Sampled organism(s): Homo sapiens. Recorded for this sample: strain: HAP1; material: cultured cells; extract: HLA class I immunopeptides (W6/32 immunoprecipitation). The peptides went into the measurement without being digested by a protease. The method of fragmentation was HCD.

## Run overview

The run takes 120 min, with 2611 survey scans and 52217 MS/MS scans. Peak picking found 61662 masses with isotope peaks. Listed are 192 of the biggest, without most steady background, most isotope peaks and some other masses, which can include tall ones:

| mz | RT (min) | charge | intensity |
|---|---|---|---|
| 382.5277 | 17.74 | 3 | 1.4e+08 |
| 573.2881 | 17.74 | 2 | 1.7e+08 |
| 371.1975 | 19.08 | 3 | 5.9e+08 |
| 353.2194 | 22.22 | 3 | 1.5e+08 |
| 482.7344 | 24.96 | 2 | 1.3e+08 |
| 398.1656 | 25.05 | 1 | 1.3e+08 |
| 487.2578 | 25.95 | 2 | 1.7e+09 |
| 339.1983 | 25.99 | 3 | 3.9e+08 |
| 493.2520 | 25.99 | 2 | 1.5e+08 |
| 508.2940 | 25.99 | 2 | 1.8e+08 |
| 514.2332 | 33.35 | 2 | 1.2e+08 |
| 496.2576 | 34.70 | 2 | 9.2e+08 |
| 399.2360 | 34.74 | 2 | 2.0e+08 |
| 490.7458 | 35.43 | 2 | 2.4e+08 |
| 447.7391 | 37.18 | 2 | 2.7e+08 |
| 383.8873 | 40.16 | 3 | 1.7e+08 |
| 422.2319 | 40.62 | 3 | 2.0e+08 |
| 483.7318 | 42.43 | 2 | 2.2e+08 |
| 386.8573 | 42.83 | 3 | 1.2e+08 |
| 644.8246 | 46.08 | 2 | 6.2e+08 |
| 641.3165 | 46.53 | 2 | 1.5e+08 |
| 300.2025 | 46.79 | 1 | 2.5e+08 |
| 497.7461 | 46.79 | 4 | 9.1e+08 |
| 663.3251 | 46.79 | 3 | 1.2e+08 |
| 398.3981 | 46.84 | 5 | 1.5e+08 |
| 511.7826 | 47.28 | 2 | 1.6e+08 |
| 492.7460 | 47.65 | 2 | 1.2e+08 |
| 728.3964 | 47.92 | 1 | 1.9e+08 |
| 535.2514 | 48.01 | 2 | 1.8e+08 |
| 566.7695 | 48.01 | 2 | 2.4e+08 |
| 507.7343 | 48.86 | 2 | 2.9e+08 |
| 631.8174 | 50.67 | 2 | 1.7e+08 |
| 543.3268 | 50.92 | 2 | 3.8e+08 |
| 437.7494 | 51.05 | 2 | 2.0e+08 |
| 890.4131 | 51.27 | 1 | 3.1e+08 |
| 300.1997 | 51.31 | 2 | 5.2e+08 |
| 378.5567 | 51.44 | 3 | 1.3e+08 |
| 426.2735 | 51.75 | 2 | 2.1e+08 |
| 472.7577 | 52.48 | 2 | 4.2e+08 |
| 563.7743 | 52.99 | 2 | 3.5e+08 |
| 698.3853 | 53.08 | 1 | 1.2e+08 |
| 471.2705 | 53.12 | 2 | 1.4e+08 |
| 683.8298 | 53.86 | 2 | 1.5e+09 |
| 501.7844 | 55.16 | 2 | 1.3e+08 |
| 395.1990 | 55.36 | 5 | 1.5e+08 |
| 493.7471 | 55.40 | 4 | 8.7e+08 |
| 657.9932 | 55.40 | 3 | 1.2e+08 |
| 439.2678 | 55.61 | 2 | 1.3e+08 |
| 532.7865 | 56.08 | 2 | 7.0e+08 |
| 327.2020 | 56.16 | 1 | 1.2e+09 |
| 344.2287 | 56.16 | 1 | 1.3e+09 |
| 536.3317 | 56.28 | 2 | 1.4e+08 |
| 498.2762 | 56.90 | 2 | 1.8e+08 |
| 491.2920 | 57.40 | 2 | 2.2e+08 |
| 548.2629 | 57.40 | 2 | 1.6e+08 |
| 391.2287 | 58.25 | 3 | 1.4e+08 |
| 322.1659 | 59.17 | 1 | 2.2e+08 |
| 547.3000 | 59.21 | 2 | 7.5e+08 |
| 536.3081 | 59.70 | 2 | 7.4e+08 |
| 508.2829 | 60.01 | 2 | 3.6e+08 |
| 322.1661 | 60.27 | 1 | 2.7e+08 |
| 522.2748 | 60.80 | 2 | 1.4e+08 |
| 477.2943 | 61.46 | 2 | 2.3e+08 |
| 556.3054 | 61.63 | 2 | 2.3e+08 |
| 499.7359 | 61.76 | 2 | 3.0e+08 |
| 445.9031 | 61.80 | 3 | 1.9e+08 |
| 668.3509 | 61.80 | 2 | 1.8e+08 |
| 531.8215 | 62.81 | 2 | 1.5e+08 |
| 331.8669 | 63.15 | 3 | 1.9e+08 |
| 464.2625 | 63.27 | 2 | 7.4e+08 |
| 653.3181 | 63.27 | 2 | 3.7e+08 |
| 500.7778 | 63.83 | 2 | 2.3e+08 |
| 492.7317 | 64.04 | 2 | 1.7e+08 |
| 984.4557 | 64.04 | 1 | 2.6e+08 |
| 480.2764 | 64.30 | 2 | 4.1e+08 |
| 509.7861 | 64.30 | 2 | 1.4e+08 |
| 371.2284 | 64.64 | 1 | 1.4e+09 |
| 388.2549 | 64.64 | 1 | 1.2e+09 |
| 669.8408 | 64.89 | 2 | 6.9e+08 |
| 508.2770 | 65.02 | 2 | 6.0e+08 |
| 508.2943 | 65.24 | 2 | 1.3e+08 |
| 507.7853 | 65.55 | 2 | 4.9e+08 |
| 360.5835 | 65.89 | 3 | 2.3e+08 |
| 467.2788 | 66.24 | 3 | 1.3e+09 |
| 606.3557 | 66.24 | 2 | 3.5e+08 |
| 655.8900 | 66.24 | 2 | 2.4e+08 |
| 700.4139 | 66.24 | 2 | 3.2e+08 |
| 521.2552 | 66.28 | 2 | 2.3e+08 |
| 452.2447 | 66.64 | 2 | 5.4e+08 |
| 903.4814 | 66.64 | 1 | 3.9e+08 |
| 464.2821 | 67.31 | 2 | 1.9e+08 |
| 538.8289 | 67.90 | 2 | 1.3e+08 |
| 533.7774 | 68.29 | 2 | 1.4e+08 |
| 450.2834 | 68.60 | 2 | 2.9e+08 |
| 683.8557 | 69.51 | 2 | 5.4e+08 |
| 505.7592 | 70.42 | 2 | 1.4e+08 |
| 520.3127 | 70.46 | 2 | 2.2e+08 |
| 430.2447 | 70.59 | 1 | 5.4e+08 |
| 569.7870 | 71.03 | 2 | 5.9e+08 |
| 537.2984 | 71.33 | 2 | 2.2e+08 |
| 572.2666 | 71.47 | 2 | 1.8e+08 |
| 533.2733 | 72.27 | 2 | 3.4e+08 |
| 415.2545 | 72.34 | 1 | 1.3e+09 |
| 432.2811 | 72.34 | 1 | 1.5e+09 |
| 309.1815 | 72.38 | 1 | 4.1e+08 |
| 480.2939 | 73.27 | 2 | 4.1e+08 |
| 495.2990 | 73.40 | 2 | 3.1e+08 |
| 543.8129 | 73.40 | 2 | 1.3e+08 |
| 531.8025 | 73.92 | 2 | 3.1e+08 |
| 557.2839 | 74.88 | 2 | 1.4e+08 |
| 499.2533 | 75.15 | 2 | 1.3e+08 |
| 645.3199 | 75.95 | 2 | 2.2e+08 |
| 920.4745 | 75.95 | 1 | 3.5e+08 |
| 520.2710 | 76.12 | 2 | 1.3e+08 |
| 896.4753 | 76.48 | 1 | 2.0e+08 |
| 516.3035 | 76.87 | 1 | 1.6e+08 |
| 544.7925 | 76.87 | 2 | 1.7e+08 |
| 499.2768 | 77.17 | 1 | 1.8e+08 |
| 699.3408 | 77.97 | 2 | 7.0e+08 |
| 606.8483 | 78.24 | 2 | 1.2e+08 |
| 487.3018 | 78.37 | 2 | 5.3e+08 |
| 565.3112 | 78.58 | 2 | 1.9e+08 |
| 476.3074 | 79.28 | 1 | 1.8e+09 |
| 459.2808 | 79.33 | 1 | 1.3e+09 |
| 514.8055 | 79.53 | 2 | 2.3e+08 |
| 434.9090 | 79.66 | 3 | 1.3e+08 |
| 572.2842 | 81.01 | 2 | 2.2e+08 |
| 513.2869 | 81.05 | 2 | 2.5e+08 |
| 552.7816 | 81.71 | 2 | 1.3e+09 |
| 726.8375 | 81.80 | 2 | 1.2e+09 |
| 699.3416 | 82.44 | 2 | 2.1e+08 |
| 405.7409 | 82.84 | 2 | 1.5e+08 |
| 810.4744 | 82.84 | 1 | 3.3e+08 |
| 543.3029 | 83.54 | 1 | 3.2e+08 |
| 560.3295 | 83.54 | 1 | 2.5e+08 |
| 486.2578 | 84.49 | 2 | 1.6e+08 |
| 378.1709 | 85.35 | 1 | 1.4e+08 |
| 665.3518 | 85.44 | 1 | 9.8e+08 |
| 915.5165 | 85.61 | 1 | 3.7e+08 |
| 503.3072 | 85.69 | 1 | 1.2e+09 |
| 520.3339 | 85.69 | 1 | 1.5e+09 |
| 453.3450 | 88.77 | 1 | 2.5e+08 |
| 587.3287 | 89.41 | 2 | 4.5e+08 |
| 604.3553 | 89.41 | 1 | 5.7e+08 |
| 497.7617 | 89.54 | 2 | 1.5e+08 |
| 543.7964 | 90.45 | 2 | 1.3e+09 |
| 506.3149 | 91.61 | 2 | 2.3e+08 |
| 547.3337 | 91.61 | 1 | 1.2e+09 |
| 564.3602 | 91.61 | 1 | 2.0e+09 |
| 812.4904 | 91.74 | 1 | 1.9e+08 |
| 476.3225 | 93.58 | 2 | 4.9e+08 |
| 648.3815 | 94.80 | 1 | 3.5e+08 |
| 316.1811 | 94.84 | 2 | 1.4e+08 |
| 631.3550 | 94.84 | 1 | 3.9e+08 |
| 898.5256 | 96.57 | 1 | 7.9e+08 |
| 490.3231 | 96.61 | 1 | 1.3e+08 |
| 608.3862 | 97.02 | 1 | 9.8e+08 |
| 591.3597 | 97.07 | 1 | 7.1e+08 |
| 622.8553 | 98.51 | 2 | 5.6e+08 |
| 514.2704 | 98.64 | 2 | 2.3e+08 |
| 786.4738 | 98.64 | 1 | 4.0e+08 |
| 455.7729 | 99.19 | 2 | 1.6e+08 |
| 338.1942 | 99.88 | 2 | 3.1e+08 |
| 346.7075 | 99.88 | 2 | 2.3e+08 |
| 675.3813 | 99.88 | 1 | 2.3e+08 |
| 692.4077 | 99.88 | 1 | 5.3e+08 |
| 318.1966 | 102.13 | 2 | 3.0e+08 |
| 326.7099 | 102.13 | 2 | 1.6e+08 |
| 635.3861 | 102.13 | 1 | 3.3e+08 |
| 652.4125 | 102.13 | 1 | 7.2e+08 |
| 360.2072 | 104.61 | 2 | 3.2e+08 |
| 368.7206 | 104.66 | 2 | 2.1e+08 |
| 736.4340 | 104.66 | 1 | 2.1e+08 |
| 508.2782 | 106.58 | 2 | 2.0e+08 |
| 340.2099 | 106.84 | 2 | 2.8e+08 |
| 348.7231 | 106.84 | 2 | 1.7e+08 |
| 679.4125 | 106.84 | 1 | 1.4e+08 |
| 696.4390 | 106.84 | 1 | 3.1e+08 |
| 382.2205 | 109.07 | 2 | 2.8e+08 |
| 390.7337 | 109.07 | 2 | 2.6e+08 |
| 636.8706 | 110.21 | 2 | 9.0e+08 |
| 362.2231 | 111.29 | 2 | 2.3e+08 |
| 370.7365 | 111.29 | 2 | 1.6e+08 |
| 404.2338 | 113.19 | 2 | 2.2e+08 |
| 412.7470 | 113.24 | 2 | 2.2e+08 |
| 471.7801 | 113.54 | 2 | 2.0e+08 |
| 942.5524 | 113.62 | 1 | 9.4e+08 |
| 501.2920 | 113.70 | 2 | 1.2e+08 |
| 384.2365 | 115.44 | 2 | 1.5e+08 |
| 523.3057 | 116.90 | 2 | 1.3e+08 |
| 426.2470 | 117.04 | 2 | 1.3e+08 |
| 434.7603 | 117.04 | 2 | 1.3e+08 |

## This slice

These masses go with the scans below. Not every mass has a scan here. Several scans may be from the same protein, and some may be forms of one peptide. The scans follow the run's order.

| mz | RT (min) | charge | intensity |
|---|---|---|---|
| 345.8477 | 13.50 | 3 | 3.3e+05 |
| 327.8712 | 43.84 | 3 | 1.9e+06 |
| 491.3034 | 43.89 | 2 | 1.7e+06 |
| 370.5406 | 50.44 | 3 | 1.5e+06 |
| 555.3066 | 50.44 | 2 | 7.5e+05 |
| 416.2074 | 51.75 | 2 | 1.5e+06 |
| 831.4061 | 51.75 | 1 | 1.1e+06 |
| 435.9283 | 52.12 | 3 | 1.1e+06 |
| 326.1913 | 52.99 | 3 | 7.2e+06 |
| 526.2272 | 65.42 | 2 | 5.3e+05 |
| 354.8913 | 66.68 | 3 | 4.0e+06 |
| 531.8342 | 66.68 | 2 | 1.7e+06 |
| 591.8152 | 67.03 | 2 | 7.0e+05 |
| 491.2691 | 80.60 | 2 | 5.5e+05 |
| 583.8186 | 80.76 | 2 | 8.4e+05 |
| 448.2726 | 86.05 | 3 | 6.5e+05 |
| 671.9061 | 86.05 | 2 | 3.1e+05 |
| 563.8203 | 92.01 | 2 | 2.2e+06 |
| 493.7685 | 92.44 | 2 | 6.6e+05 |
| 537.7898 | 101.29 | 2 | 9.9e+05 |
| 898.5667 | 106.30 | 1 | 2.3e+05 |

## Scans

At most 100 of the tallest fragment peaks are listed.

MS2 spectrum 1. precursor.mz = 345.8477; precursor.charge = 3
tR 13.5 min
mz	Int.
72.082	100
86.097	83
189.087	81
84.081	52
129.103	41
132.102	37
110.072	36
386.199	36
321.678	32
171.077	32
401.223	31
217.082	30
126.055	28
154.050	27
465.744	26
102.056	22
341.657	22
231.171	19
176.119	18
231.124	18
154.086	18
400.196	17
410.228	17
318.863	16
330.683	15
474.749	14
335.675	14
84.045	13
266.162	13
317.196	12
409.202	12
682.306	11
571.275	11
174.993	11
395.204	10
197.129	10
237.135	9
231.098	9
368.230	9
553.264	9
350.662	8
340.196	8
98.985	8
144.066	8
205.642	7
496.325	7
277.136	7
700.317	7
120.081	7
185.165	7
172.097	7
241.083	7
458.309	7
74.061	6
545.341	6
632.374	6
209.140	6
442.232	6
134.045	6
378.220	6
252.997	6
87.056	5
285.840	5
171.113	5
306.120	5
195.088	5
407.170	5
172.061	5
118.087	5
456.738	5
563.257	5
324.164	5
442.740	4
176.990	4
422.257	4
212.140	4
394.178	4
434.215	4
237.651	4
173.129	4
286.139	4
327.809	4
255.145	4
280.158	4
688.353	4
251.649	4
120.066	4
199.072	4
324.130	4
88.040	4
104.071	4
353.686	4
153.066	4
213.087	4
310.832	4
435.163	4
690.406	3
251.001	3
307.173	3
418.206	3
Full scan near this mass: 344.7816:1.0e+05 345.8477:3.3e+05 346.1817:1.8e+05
Annotation: 132.10: y1, 231.17: y2, 368.23: y3, 496.33: y4, 317.20: y5++, 690.41: y6, 410.23: y7++, 474.75: y8++, 217.08: b2, 401.22: y7-H2O++, 465.74: y8-H2O++, 199.07: b2-H2O, 394.18: b7-H2O++, 189.09: a2, 306.12: int. EGH-H2O, 324.13: int. EGH, 72.08: immonium V, 84.05: immonium E-H2O, 84.08: immonium K-NH3, 86.10: immonium L/I, 102.06: immonium E, 110.07: immonium H
Proposed peptides:
- SEEGHKHVL (secure, 99%)
From: Protein NYNRIN (NYNRIN, Q9P2P1)

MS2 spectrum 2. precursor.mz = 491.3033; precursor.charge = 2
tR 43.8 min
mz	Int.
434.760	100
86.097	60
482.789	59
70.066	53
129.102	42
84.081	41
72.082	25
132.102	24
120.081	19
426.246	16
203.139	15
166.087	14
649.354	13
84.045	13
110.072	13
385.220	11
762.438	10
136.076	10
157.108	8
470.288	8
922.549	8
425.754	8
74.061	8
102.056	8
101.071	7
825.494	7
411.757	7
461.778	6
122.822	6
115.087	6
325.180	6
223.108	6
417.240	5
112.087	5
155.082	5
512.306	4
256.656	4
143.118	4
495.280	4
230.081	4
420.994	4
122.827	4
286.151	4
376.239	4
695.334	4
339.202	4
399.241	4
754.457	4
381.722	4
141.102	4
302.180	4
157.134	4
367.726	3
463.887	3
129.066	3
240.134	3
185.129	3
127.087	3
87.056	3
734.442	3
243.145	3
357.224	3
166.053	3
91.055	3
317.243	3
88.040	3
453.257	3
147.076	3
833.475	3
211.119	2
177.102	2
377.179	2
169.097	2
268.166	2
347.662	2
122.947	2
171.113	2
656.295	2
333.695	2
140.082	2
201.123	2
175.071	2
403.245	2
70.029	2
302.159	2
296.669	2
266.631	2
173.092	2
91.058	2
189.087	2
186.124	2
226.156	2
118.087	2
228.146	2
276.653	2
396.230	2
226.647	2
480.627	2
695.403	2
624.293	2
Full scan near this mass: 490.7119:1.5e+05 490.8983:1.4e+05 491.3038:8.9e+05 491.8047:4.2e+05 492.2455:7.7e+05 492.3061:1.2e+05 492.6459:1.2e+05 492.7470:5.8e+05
Annotation: 132.10: y1, 203.14: y2, 754.46: y7, 825.49: y8, 228.15: b2, 512.31: b4, 256.66: b4++, 333.70: b6++, 425.75: b8++, 185.13: y2-H2O, 211.12: b2-NH3, 495.28: b4-NH3, 296.67: b5-NH3++, 649.35: b6-NH3, 325.18: b6-NH3++, 762.44: b7-NH3, 381.72: b7-NH3++, 833.48: b8-NH3, 417.24: b8-NH3++, 482.79: parent-NH3++, 268.17: int. PGL, 339.20: int. PGLA, 453.26: int. AQRP, 70.07: immonium P, 84.05: immonium Q-NH3, 86.10: immonium L/I, 101.07: immonium Q, 112.09: immonium R-NH3
Proposed peptides:
- RAQRPGLAL (secure, 99%)
From: Intraflagellar transport protein 172 homolog (IFT172, Q9UG01)

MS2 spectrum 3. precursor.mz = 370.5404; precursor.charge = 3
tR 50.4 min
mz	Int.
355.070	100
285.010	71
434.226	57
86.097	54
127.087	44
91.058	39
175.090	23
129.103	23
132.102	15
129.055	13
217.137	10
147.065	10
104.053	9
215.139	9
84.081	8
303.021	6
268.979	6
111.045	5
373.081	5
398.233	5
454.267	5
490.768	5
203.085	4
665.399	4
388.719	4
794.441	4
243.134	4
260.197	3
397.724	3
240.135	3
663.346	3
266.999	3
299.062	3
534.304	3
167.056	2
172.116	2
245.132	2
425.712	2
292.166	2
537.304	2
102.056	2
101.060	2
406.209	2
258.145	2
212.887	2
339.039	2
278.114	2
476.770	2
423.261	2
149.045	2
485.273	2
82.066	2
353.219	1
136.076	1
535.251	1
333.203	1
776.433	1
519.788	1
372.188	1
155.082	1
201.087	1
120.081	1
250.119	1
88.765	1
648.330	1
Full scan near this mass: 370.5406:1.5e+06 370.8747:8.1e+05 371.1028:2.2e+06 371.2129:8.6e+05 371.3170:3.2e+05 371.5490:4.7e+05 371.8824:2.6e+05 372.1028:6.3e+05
Annotation: 132.10: y1, 260.20: y2, 423.26: y3, 537.30: y4, 665.40: y5, 333.20: y5++, 794.44: y6, 397.72: y6++, 454.27: y7++, 519.79: y8++, 203.09: b2, 425.71: b7++, 776.43: y6-H2O, 388.72: y6-H2O++, 175.09: a2, 372.19: int. EKN, 406.21: int. KNY, 485.27: int. LEKN, 534.30: int. KNYK, 535.25: int. EKNY, 84.08: immonium K-NH3, 86.10: immonium L/I, 102.06: immonium E, 104.05: immonium M, 136.08: immonium Y
Proposed peptides:
- AMLEKNYKL (secure, 99%)
From: Intraflagellar transport protein 172 homolog (IFT172, Q9UG01)

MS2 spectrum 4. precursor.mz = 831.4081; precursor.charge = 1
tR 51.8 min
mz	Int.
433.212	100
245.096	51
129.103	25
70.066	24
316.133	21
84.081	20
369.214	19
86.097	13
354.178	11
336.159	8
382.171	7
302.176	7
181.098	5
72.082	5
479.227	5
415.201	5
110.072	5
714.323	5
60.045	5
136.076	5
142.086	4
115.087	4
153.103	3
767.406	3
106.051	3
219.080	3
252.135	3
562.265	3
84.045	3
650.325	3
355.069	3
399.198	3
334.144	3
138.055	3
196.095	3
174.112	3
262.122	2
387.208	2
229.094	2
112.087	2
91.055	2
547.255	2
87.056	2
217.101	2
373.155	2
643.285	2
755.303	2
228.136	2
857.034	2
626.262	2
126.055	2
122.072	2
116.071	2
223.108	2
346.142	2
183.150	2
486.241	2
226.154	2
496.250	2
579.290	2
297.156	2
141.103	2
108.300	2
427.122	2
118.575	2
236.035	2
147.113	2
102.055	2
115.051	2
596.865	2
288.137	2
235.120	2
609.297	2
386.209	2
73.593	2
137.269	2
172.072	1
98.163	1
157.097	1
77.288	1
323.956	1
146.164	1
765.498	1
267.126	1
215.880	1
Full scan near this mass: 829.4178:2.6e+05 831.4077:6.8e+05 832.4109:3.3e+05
Annotation: 336.16: y3, 433.21: y4, 547.26: y5, 228.14: b3, 399.20: b5, 496.25: b6, 643.29: b7, 714.32: b8, 369.21: y4-CH4SO, 415.20: y4-H2O, 382.17: b5-NH3, 479.23: b6-NH3, 579.29: b7-CH4SO, 626.26: b7-NH3, 650.33: b8-CH4SO, 767.41: parent-CH4SO, 229.09: int. GGN, 316.13: int. PM[Oxidation]A, 70.07: immonium P, 72.08: immonium V, 86.10: immonium L/I, 87.06: immonium N
Proposed peptides:
- GLGGNPM[Oxidation]AV (secure, 99%)
From: Lysine-specific histone demethylase 1A (KDM1A, O60341)

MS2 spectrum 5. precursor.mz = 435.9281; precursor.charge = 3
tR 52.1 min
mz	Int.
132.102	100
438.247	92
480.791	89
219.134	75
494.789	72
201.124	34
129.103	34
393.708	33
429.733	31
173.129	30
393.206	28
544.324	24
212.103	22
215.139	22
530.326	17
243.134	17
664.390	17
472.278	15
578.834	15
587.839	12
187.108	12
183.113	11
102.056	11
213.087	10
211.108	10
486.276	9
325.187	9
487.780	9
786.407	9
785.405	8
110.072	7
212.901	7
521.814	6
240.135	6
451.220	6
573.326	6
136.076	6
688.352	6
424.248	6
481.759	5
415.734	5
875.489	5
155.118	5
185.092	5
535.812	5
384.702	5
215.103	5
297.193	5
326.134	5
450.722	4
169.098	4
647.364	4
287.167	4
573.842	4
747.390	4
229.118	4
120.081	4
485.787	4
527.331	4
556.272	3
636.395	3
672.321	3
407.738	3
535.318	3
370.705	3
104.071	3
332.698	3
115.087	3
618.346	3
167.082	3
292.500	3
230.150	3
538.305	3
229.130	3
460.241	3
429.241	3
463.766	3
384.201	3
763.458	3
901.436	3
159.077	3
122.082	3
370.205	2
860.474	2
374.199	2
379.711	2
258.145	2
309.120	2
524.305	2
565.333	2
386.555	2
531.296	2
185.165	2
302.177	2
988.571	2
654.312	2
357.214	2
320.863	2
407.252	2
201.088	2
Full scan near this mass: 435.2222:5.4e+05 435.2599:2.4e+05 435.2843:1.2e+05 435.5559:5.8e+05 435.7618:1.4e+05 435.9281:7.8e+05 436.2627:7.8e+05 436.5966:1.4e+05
Annotation: 132.10: y1, 219.13: y2, 258.15: b2, 527.33: b4, 664.39: b5, 332.70: b5++, 875.49: b7, 438.25: b7++, 988.57: b8, 494.79: b8++, 544.32: b9++, 587.84: b10++, 201.12: y2-H2O, 240.14: b2-H2O, 647.36: b5-NH3, 429.24: b7-H2O++, 429.73: b7-NH3++, 485.79: b8-H2O++, 486.28: b8-NH3++, 535.32: b9-H2O++, 535.81: b9-NH3++, 578.83: b10-H2O++, 230.15: a2, 636.40: a5, 169.10: int. VS-H2O, 187.11: int. VS, 212.10: int. PN, 215.14: int. EL-CO, 243.13: int. EL, 325.19: int. PNI, 407.25: int. LRH, 102.06: immonium E, 110.07: immonium H
Proposed peptides:
- KELRHPNIVSL (secure, 99%)
From: Cyclin-dependent kinase 1 (CDK1, P06493)

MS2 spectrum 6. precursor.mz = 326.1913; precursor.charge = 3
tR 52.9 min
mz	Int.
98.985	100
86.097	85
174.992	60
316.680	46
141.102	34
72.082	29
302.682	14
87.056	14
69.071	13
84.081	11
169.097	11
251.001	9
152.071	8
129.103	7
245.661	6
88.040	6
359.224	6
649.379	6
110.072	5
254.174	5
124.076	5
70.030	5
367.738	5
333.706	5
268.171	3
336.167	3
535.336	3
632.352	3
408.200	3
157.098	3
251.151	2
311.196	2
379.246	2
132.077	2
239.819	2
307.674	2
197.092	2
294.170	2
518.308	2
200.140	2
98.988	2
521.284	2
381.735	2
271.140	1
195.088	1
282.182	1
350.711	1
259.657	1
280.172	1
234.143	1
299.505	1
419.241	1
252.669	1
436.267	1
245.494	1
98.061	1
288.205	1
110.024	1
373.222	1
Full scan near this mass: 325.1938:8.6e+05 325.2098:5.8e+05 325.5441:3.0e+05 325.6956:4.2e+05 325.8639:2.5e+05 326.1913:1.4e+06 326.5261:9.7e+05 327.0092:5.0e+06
Annotation: no assignments
Proposed peptides: no reliable match

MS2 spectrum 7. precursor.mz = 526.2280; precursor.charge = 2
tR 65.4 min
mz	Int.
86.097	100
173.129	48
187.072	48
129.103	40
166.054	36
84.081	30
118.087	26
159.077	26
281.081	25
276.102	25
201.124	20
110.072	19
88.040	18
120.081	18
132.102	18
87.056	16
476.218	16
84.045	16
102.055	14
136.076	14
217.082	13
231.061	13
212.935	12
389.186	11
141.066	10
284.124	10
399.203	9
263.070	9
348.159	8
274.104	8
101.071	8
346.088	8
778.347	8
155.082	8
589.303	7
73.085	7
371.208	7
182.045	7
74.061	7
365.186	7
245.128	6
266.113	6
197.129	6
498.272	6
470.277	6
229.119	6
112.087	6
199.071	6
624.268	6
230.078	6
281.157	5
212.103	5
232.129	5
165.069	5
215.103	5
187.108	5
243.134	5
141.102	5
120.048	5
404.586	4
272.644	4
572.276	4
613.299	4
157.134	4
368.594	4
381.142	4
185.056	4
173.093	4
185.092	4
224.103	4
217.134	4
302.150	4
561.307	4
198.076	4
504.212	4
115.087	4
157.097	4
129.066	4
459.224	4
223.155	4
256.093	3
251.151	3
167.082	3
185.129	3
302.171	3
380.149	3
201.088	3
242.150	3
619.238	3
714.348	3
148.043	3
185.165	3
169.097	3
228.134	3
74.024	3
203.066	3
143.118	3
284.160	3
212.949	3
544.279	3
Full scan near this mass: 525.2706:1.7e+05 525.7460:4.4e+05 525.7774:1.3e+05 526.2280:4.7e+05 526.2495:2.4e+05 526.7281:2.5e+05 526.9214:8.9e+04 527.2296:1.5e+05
Annotation: 166.05: y1, 281.08: y2, 380.15: y3, 624.27: y5, 778.35: y7, 187.07: b2, 274.10: b3, 148.04: y1-H2O, 217.08: y2-CH4SO, 263.07: y2-H2O, 714.35: y7-CH4SO, 256.09: b3-H2O, 159.08: a2, 84.05: immonium E-H2O, 88.04: immonium D, 102.06: immonium E, 120.08: immonium F
Proposed peptides:
- GESPGPFVDM[Oxidation] (secure, 99%)
From: Protein NYNRIN (NYNRIN, Q9P2P1)

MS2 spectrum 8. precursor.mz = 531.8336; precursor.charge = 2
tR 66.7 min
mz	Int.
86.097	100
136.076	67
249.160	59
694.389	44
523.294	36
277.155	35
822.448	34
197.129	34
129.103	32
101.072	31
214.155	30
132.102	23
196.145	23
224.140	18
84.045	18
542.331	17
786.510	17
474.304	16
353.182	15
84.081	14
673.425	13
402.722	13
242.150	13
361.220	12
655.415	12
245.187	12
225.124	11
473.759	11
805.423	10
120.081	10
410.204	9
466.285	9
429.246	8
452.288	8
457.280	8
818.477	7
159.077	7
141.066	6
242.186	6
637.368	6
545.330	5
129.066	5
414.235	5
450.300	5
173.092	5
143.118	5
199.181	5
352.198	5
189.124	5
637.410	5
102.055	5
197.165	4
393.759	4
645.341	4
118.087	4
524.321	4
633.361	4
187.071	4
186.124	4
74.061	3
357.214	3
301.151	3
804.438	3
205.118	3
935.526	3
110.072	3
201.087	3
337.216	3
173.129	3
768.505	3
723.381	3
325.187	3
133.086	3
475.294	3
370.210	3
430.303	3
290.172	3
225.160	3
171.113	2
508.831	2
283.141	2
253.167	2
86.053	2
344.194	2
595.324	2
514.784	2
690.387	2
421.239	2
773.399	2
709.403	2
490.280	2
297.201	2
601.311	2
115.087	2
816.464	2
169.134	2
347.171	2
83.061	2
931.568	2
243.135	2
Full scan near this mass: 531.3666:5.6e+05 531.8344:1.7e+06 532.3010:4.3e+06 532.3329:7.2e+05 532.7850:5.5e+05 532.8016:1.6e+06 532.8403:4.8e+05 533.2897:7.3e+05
Annotation: 132.10: y1, 245.19: y2, 430.30: y4, 545.33: y5, 673.43: y6, 337.22: y6++, 786.51: y7, 393.76: y7++, 450.30: y8++, 277.16: b2, 633.36: b5, 690.39: b6, 818.48: b7, 931.57: b8, 466.29: b8++, 655.42: y6-H2O, 768.51: y7-H2O, 457.28: b8-H2O++, 249.16: a2, 301.15: int. KDG, 357.21: int. IKD, 414.24: int. IKDG, 429.25: int. KDGK, 84.08: immonium K-NH3, 86.10: immonium L/I, 136.08: immonium Y
Proposed peptides:
- YLIKDGKLI (secure, 99%)
From: Large ribosomal subunit protein uL3 (RPL3, P39023)

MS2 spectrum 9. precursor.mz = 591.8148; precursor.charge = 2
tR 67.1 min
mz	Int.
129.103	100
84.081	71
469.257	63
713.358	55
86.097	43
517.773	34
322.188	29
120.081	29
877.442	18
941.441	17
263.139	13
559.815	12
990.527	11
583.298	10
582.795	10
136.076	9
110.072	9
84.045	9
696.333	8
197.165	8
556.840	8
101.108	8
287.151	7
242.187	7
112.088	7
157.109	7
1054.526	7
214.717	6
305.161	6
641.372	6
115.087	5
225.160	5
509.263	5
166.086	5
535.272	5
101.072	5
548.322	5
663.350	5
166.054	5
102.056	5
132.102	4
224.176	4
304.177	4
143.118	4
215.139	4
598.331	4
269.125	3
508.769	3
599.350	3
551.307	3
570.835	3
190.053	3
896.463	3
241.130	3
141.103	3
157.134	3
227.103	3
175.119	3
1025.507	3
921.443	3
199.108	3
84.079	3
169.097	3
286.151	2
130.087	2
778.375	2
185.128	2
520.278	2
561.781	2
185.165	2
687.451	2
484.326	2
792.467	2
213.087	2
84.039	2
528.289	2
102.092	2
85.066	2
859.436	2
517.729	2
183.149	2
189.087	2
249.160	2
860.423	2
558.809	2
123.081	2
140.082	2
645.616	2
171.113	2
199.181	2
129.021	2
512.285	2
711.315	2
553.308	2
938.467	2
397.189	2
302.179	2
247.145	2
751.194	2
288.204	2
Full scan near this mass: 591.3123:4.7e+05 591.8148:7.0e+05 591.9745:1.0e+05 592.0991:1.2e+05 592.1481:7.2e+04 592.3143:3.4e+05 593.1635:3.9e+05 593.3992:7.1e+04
Annotation: 132.10: y1, 288.20: y2, 548.32: y4, 663.35: y5, 778.38: y6, 941.44: y7, 1054.53: y8, 242.19: b2, 520.28: b4, 484.33: y4-CH4SO, 599.35: y5-CH4SO, 877.44: y7-CH4SO, 990.53: y8-CH4SO, 224.18: b2-H2O, 225.16: b2-NH3, 101.11: a1, 559.82: parent-CH4SO++, 583.30: parent-NH3++, 84.08: immonium K-NH3, 86.10: immonium L/I, 112.09: immonium R-NH3, 136.08: immonium Y
Proposed peptides:
- KLYDDM[Oxidation]IRL (secure, 99%)
From: Intraflagellar transport protein 172 homolog (IFT172, Q9UG01)

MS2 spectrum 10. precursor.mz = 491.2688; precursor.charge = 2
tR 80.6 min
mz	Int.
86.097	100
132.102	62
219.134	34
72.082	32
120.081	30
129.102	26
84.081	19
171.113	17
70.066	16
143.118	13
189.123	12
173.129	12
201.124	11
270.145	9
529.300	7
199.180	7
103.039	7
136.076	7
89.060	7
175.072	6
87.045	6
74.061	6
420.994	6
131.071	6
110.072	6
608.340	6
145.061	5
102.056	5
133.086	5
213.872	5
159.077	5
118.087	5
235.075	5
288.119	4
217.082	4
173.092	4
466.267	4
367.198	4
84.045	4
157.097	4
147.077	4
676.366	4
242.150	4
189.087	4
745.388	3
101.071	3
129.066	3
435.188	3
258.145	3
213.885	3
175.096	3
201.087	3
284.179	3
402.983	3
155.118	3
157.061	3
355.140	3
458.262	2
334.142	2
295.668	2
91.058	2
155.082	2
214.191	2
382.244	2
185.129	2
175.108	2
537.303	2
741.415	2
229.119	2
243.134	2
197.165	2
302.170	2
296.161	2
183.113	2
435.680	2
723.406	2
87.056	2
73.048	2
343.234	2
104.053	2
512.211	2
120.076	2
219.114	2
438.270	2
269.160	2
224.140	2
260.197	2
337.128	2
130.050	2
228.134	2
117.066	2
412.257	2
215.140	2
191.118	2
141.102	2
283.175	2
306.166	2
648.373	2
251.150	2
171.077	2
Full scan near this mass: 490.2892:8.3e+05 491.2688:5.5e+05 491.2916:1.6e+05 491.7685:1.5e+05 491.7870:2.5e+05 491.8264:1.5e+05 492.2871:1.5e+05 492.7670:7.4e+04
Annotation: 132.10: y1, 219.13: y2, 306.17: y3, 343.23: b3, 458.26: b4, 529.30: b5, 676.37: b6, 201.12: y2-H2O, 745.39: b7-H2O, 214.19: a2, 648.37: a6, 288.12: int. TDA, 334.14: int. DAF, 435.19: int. TDAF, 74.06: immonium T, 84.08: immonium K-NH3, 86.10: immonium L/I, 120.08: immonium F
Proposed peptides:
- KITDAFSSL (probable, 85%)
- GISASLFSSL (outside chance, 10%)
From: Vacuolar protein sorting-associated protein 33B (VPS33B, Q9H267)

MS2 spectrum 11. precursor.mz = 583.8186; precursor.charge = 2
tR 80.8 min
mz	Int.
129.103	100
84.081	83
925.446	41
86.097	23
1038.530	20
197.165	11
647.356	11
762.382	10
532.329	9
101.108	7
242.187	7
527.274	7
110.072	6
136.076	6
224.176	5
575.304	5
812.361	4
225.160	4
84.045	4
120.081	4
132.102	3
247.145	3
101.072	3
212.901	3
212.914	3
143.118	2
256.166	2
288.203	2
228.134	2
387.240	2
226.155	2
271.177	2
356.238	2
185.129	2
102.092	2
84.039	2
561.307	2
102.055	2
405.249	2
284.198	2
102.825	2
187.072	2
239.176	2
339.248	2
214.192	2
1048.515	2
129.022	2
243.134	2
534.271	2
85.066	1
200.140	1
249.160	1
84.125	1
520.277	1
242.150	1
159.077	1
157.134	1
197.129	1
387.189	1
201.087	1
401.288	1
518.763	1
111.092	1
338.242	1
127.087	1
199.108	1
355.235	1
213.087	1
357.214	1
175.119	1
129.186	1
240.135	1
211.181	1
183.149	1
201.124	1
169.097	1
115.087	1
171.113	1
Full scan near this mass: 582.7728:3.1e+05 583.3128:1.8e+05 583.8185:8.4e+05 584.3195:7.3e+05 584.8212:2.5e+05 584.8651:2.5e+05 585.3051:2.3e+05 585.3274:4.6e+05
Compared with scan 9, the neutral mass is about 15.99 Da lighter. The peaks in common include that scan's b2, b4, y1 and y2. Shifted by that mass: that scan's y4 to 532.33, y5 to 647.36, y6 to 762.38, y7 to 925.45, y8 to 1038.53.
Annotation: 132.10: y1, 288.20: y2, 401.29: y3, 532.33: y4, 647.36: y5, 762.38: y6, 925.45: y7, 1038.53: y8, 242.19: b2, 405.25: b3, 520.28: b4, 271.18: y2-NH3, 224.18: b2-H2O, 225.16: b2-NH3, 387.24: b3-H2O, 101.11: a1, 214.19: a2, 575.30: parent-NH3++, 84.08: immonium K-NH3, 86.10: immonium L/I, 136.08: immonium Y
Proposed peptides:
- KLYDDMIRL (secure, 99%)
From: Intraflagellar transport protein 172 homolog (IFT172, Q9UG01)

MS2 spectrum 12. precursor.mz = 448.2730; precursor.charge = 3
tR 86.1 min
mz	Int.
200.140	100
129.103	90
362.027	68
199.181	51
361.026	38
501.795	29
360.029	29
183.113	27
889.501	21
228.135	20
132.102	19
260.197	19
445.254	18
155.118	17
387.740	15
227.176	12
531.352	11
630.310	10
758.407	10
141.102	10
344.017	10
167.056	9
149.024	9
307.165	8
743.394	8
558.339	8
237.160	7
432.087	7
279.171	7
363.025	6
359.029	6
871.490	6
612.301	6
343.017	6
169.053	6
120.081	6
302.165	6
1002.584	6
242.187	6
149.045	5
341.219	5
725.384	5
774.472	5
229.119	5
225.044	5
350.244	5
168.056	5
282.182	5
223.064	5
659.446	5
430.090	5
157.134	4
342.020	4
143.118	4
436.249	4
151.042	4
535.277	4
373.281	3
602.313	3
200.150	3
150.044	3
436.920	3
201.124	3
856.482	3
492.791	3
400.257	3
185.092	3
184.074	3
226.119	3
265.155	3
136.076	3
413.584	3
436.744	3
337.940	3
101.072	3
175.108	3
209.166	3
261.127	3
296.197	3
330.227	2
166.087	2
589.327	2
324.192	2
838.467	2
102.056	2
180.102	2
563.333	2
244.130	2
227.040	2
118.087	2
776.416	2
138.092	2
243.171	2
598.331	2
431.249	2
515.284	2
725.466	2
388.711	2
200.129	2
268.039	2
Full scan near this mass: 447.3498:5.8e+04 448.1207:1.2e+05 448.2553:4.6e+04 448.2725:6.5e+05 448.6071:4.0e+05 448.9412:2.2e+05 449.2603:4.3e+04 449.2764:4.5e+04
Annotation: 132.10: y1, 260.20: y2, 373.28: y3, 531.35: y5, 659.45: y6, 330.23: y6++, 774.47: y7, 387.74: y7++, 889.50: y8, 445.25: y8++, 1002.58: y9, 501.80: y9++, 558.34: y10++, 228.14: b2, 341.22: b3, 242.19: y2-H2O, 243.17: y2-NH3, 871.49: y8-H2O, 436.25: y8-H2O++, 436.74: y8-NH3++, 492.79: y9-H2O++, 324.19: b3-NH3, 200.14: a2, 400.26: int. KGTI
Proposed peptides:
- NLLIDDKGTIKL (secure, 99%)
From: Cyclin-dependent kinase 1 (CDK1, P06493)

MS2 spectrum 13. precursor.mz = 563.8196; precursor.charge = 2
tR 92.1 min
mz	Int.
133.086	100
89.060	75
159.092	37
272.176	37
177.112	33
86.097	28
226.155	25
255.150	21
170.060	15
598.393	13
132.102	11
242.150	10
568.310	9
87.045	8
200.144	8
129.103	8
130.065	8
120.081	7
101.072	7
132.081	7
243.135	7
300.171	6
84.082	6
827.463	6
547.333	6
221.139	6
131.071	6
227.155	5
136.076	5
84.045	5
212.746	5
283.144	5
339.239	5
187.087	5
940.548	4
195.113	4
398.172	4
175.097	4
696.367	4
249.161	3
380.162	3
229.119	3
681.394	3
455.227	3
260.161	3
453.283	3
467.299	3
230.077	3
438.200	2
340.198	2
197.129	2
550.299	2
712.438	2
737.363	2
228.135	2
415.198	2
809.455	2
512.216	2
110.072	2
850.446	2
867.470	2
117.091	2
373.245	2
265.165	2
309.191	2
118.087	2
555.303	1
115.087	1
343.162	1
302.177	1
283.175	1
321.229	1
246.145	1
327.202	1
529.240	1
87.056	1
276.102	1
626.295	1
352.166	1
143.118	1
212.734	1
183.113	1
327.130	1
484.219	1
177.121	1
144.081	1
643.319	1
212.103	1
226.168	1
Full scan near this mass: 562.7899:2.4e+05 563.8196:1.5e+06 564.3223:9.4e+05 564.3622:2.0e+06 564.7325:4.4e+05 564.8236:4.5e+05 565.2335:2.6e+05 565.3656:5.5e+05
Annotation: 132.10: y1, 260.16: y2, 373.25: y3, 598.39: y5, 712.44: y6, 827.46: y7, 940.55: y8, 300.17: b2, 415.20: b3, 529.24: b4, 626.30: b5, 867.47: b7, 242.15: y2-H2O, 243.14: y2-NH3, 809.46: y7-H2O, 512.22: b4-NH3, 737.36: b6-NH3, 850.45: b7-NH3, 272.18: a2, 555.30: parent-NH3++, 327.13: int. DNP, 339.24: int. PKI, 340.20: int. NPK, 343.16: int. LDN, 453.28: int. NPKI, 455.23: int. DNPK, 467.30: int. PKIQ, 84.05: immonium Q-NH3, 84.08: immonium K-NH3, 86.10: immonium L/I, 87.06: immonium N, 101.07: immonium Q, 159.09: immonium W
Proposed peptides:
- WLDNPKIQL (secure, 99%)
From: Lysine-specific histone demethylase 1A (KDM1A, O60341)

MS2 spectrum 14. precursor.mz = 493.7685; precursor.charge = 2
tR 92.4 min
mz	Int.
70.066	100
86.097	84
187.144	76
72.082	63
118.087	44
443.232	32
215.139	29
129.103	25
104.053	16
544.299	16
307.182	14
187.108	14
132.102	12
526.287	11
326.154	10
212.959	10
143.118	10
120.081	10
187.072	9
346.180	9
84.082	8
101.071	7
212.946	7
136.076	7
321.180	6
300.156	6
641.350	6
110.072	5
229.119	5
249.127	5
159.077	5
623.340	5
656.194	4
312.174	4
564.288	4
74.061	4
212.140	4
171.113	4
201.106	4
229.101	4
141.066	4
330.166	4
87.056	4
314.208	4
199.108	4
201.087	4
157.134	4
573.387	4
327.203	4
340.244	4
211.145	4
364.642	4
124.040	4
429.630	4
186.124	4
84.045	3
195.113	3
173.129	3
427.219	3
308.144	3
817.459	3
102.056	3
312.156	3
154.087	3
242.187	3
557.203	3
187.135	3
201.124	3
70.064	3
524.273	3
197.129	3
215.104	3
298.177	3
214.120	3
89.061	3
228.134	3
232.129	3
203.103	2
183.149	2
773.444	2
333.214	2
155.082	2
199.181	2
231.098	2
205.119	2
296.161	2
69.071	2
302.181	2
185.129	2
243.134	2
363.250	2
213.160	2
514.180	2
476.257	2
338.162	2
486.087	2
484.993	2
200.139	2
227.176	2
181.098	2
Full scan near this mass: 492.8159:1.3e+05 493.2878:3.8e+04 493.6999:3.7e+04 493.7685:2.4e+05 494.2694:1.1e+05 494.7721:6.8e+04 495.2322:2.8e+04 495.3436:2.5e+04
Annotation: 118.09: y1, 249.13: y2, 346.18: y3, 443.23: y4, 215.14: b2, 314.21: b3, 544.30: b5, 641.35: b6, 197.13: b2-H2O, 526.29: b5-H2O, 623.34: b6-H2O, 74.06: a1, 187.14: a2, 171.11: int. TP-CO, 181.10: int. TP-H2O, 195.11: int. PP, 199.11: int. TP, 201.11: int. PM-CO, 201.12: int. VE-CO, 203.10: int. ET-CO, 213.16: int. IV, 229.10: int. PM, 229.12: int. VE, 231.10: int. ET, 296.16: int. TPP, 312.16: int. VET-H2O, 326.15: int. PPM, 330.17: int. VET, 427.22: int. VETP, 70.07: immonium P, 72.08: immonium V, 84.05: immonium E-H2O, 86.10: immonium L/I, 102.06: immonium E, 104.05: immonium M
Proposed peptides:
- TIVETPPMV (secure, 99%)
From: Large ribosomal subunit protein uL3 (RPL3, P39023)

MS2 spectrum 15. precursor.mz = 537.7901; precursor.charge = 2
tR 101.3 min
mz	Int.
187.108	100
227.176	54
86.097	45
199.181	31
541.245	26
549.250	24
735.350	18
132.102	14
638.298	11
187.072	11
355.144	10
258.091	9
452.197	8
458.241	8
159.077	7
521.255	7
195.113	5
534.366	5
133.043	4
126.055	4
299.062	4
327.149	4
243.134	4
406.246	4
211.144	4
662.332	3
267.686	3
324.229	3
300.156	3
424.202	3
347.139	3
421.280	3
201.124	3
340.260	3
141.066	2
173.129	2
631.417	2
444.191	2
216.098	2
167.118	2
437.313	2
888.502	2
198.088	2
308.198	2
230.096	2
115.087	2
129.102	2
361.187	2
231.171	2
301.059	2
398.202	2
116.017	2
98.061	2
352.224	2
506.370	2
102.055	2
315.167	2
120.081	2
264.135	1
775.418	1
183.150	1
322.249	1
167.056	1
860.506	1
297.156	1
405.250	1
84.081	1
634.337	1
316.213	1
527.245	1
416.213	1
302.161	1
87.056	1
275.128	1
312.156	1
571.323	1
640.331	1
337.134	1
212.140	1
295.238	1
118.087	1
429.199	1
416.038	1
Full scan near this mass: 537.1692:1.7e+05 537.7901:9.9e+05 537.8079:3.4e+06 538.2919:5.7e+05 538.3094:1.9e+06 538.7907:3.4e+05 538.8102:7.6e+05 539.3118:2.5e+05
Annotation: 132.10: y1, 231.17: y2, 775.42: y7, 888.50: y8, 187.07: b2, 300.16: b3, 429.20: b4, 159.08: a2, 86.10: immonium L/I, 87.06: immonium N, 102.06: immonium E
Proposed peptides:
- GELESLNTVL (probable, 95%)
From: FIGNL1-interacting regulator of recombination and mitosis (FIRRM, Q9NSG2)

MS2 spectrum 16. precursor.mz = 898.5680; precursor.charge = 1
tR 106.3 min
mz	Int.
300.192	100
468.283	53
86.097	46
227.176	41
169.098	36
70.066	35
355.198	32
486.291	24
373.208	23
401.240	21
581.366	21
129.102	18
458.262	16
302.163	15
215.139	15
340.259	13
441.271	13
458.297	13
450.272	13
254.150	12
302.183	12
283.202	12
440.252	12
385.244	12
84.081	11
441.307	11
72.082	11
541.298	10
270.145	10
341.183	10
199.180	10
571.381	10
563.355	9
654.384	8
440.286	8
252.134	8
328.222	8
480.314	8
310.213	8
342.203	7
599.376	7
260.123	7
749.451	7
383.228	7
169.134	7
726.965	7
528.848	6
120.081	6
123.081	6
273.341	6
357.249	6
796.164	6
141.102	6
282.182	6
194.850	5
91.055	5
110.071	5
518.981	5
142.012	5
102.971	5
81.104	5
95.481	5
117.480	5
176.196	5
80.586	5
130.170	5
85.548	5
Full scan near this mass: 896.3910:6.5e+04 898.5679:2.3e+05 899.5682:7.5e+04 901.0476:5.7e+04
Annotation: 300.19: y3, 401.24: y4, 458.26: y5, 227.18: b2, 340.26: b3, 441.31: b4, 599.38: b6, 282.18: y3-H2O, 383.23: y4-H2O, 440.25: y5-H2O, 541.30: y6-H2O, 654.38: y7-H2O, 480.31: b5-H2O, 581.37: b6-H2O, 749.45: b8-H2O, 199.18: a2, 571.38: a6, 141.10: int. PA-CO, 169.10: int. PA, 215.14: int. LT, 252.13: int. TPA-H2O, 260.12: int. TGT, 270.15: int. TPA, 310.21: int. LLT-H2O, 328.22: int. LLT, 373.21: int. LTGT, 385.24: int. LLTG, 70.07: immonium P, 86.10: immonium L/I
Proposed peptides:
- ILLTGTPAL (secure, 99%)
From: DNA annealing helicase and endonuclease ZRANB3 (ZRANB3, Q5FWF4)

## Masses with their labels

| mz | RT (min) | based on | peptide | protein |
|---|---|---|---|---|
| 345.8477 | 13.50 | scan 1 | SEEGHKHVL | NYNRIN |
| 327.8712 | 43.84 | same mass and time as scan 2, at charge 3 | RAQRPGLAL | IFT172 |
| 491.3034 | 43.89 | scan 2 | RAQRPGLAL | IFT172 |
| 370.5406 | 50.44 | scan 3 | AMLEKNYKL | IFT172 |
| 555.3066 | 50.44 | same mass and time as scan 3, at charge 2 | AMLEKNYKL | IFT172 |
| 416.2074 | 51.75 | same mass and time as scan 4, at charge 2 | GLGGNPM[Oxidation]AV | KDM1A |
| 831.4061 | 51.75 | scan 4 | GLGGNPM[Oxidation]AV | KDM1A |
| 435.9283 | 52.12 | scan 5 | KELRHPNIVSL | CDK1 |
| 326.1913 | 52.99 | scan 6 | unknown | - |
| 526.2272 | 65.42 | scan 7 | GESPGPFVDM[Oxidation] | NYNRIN |
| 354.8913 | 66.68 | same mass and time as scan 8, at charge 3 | YLIKDGKLI | RPL3 |
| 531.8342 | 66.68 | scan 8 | YLIKDGKLI | RPL3 |
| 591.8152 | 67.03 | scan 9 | KLYDDM[Oxidation]IRL | IFT172 |
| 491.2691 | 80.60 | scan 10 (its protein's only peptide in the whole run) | KITDAFSSL | VPS33B (rests on one peptide) |
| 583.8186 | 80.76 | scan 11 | KLYDDMIRL | IFT172 |
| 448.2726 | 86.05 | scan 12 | NLLIDDKGTIKL | CDK1 |
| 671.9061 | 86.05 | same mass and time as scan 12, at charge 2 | NLLIDDKGTIKL | CDK1 |
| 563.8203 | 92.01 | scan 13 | WLDNPKIQL | KDM1A |
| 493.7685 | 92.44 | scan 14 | TIVETPPMV | RPL3 |
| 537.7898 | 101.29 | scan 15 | GELESLNTVL | FIRRM |
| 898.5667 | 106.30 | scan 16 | ILLTGTPAL | ZRANB3 |

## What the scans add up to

- Scans 1 and 7: 2 peptides of Protein NYNRIN (NYNRIN, Q9P2P1). These scans cover residues 238-247 and 1628-1636 of its 1898 residues.
- Scans 2, 3, 9 and 11: 3 peptides of Intraflagellar transport protein 172 homolog (IFT172, Q9UG01). These scans cover residues 689-697, 1011-1019 and 1225-1233 of its 1749 residues.
- Scans 4 and 13: 2 peptides of Lysine-specific histone demethylase 1A (KDM1A, O60341). These scans cover residues 221-229 and 336-344 of its 852 residues.
- Scans 5 and 12: 2 peptides of Cyclin-dependent kinase 1 (CDK1, P06493). These scans cover residues 56-66 and 133-144 of its 297 residues.
- Scans 8 and 14: 2 peptides of Large ribosomal subunit protein uL3 (RPL3, P39023). These scans cover residues 77-85 and 291-299 of its 403 residues.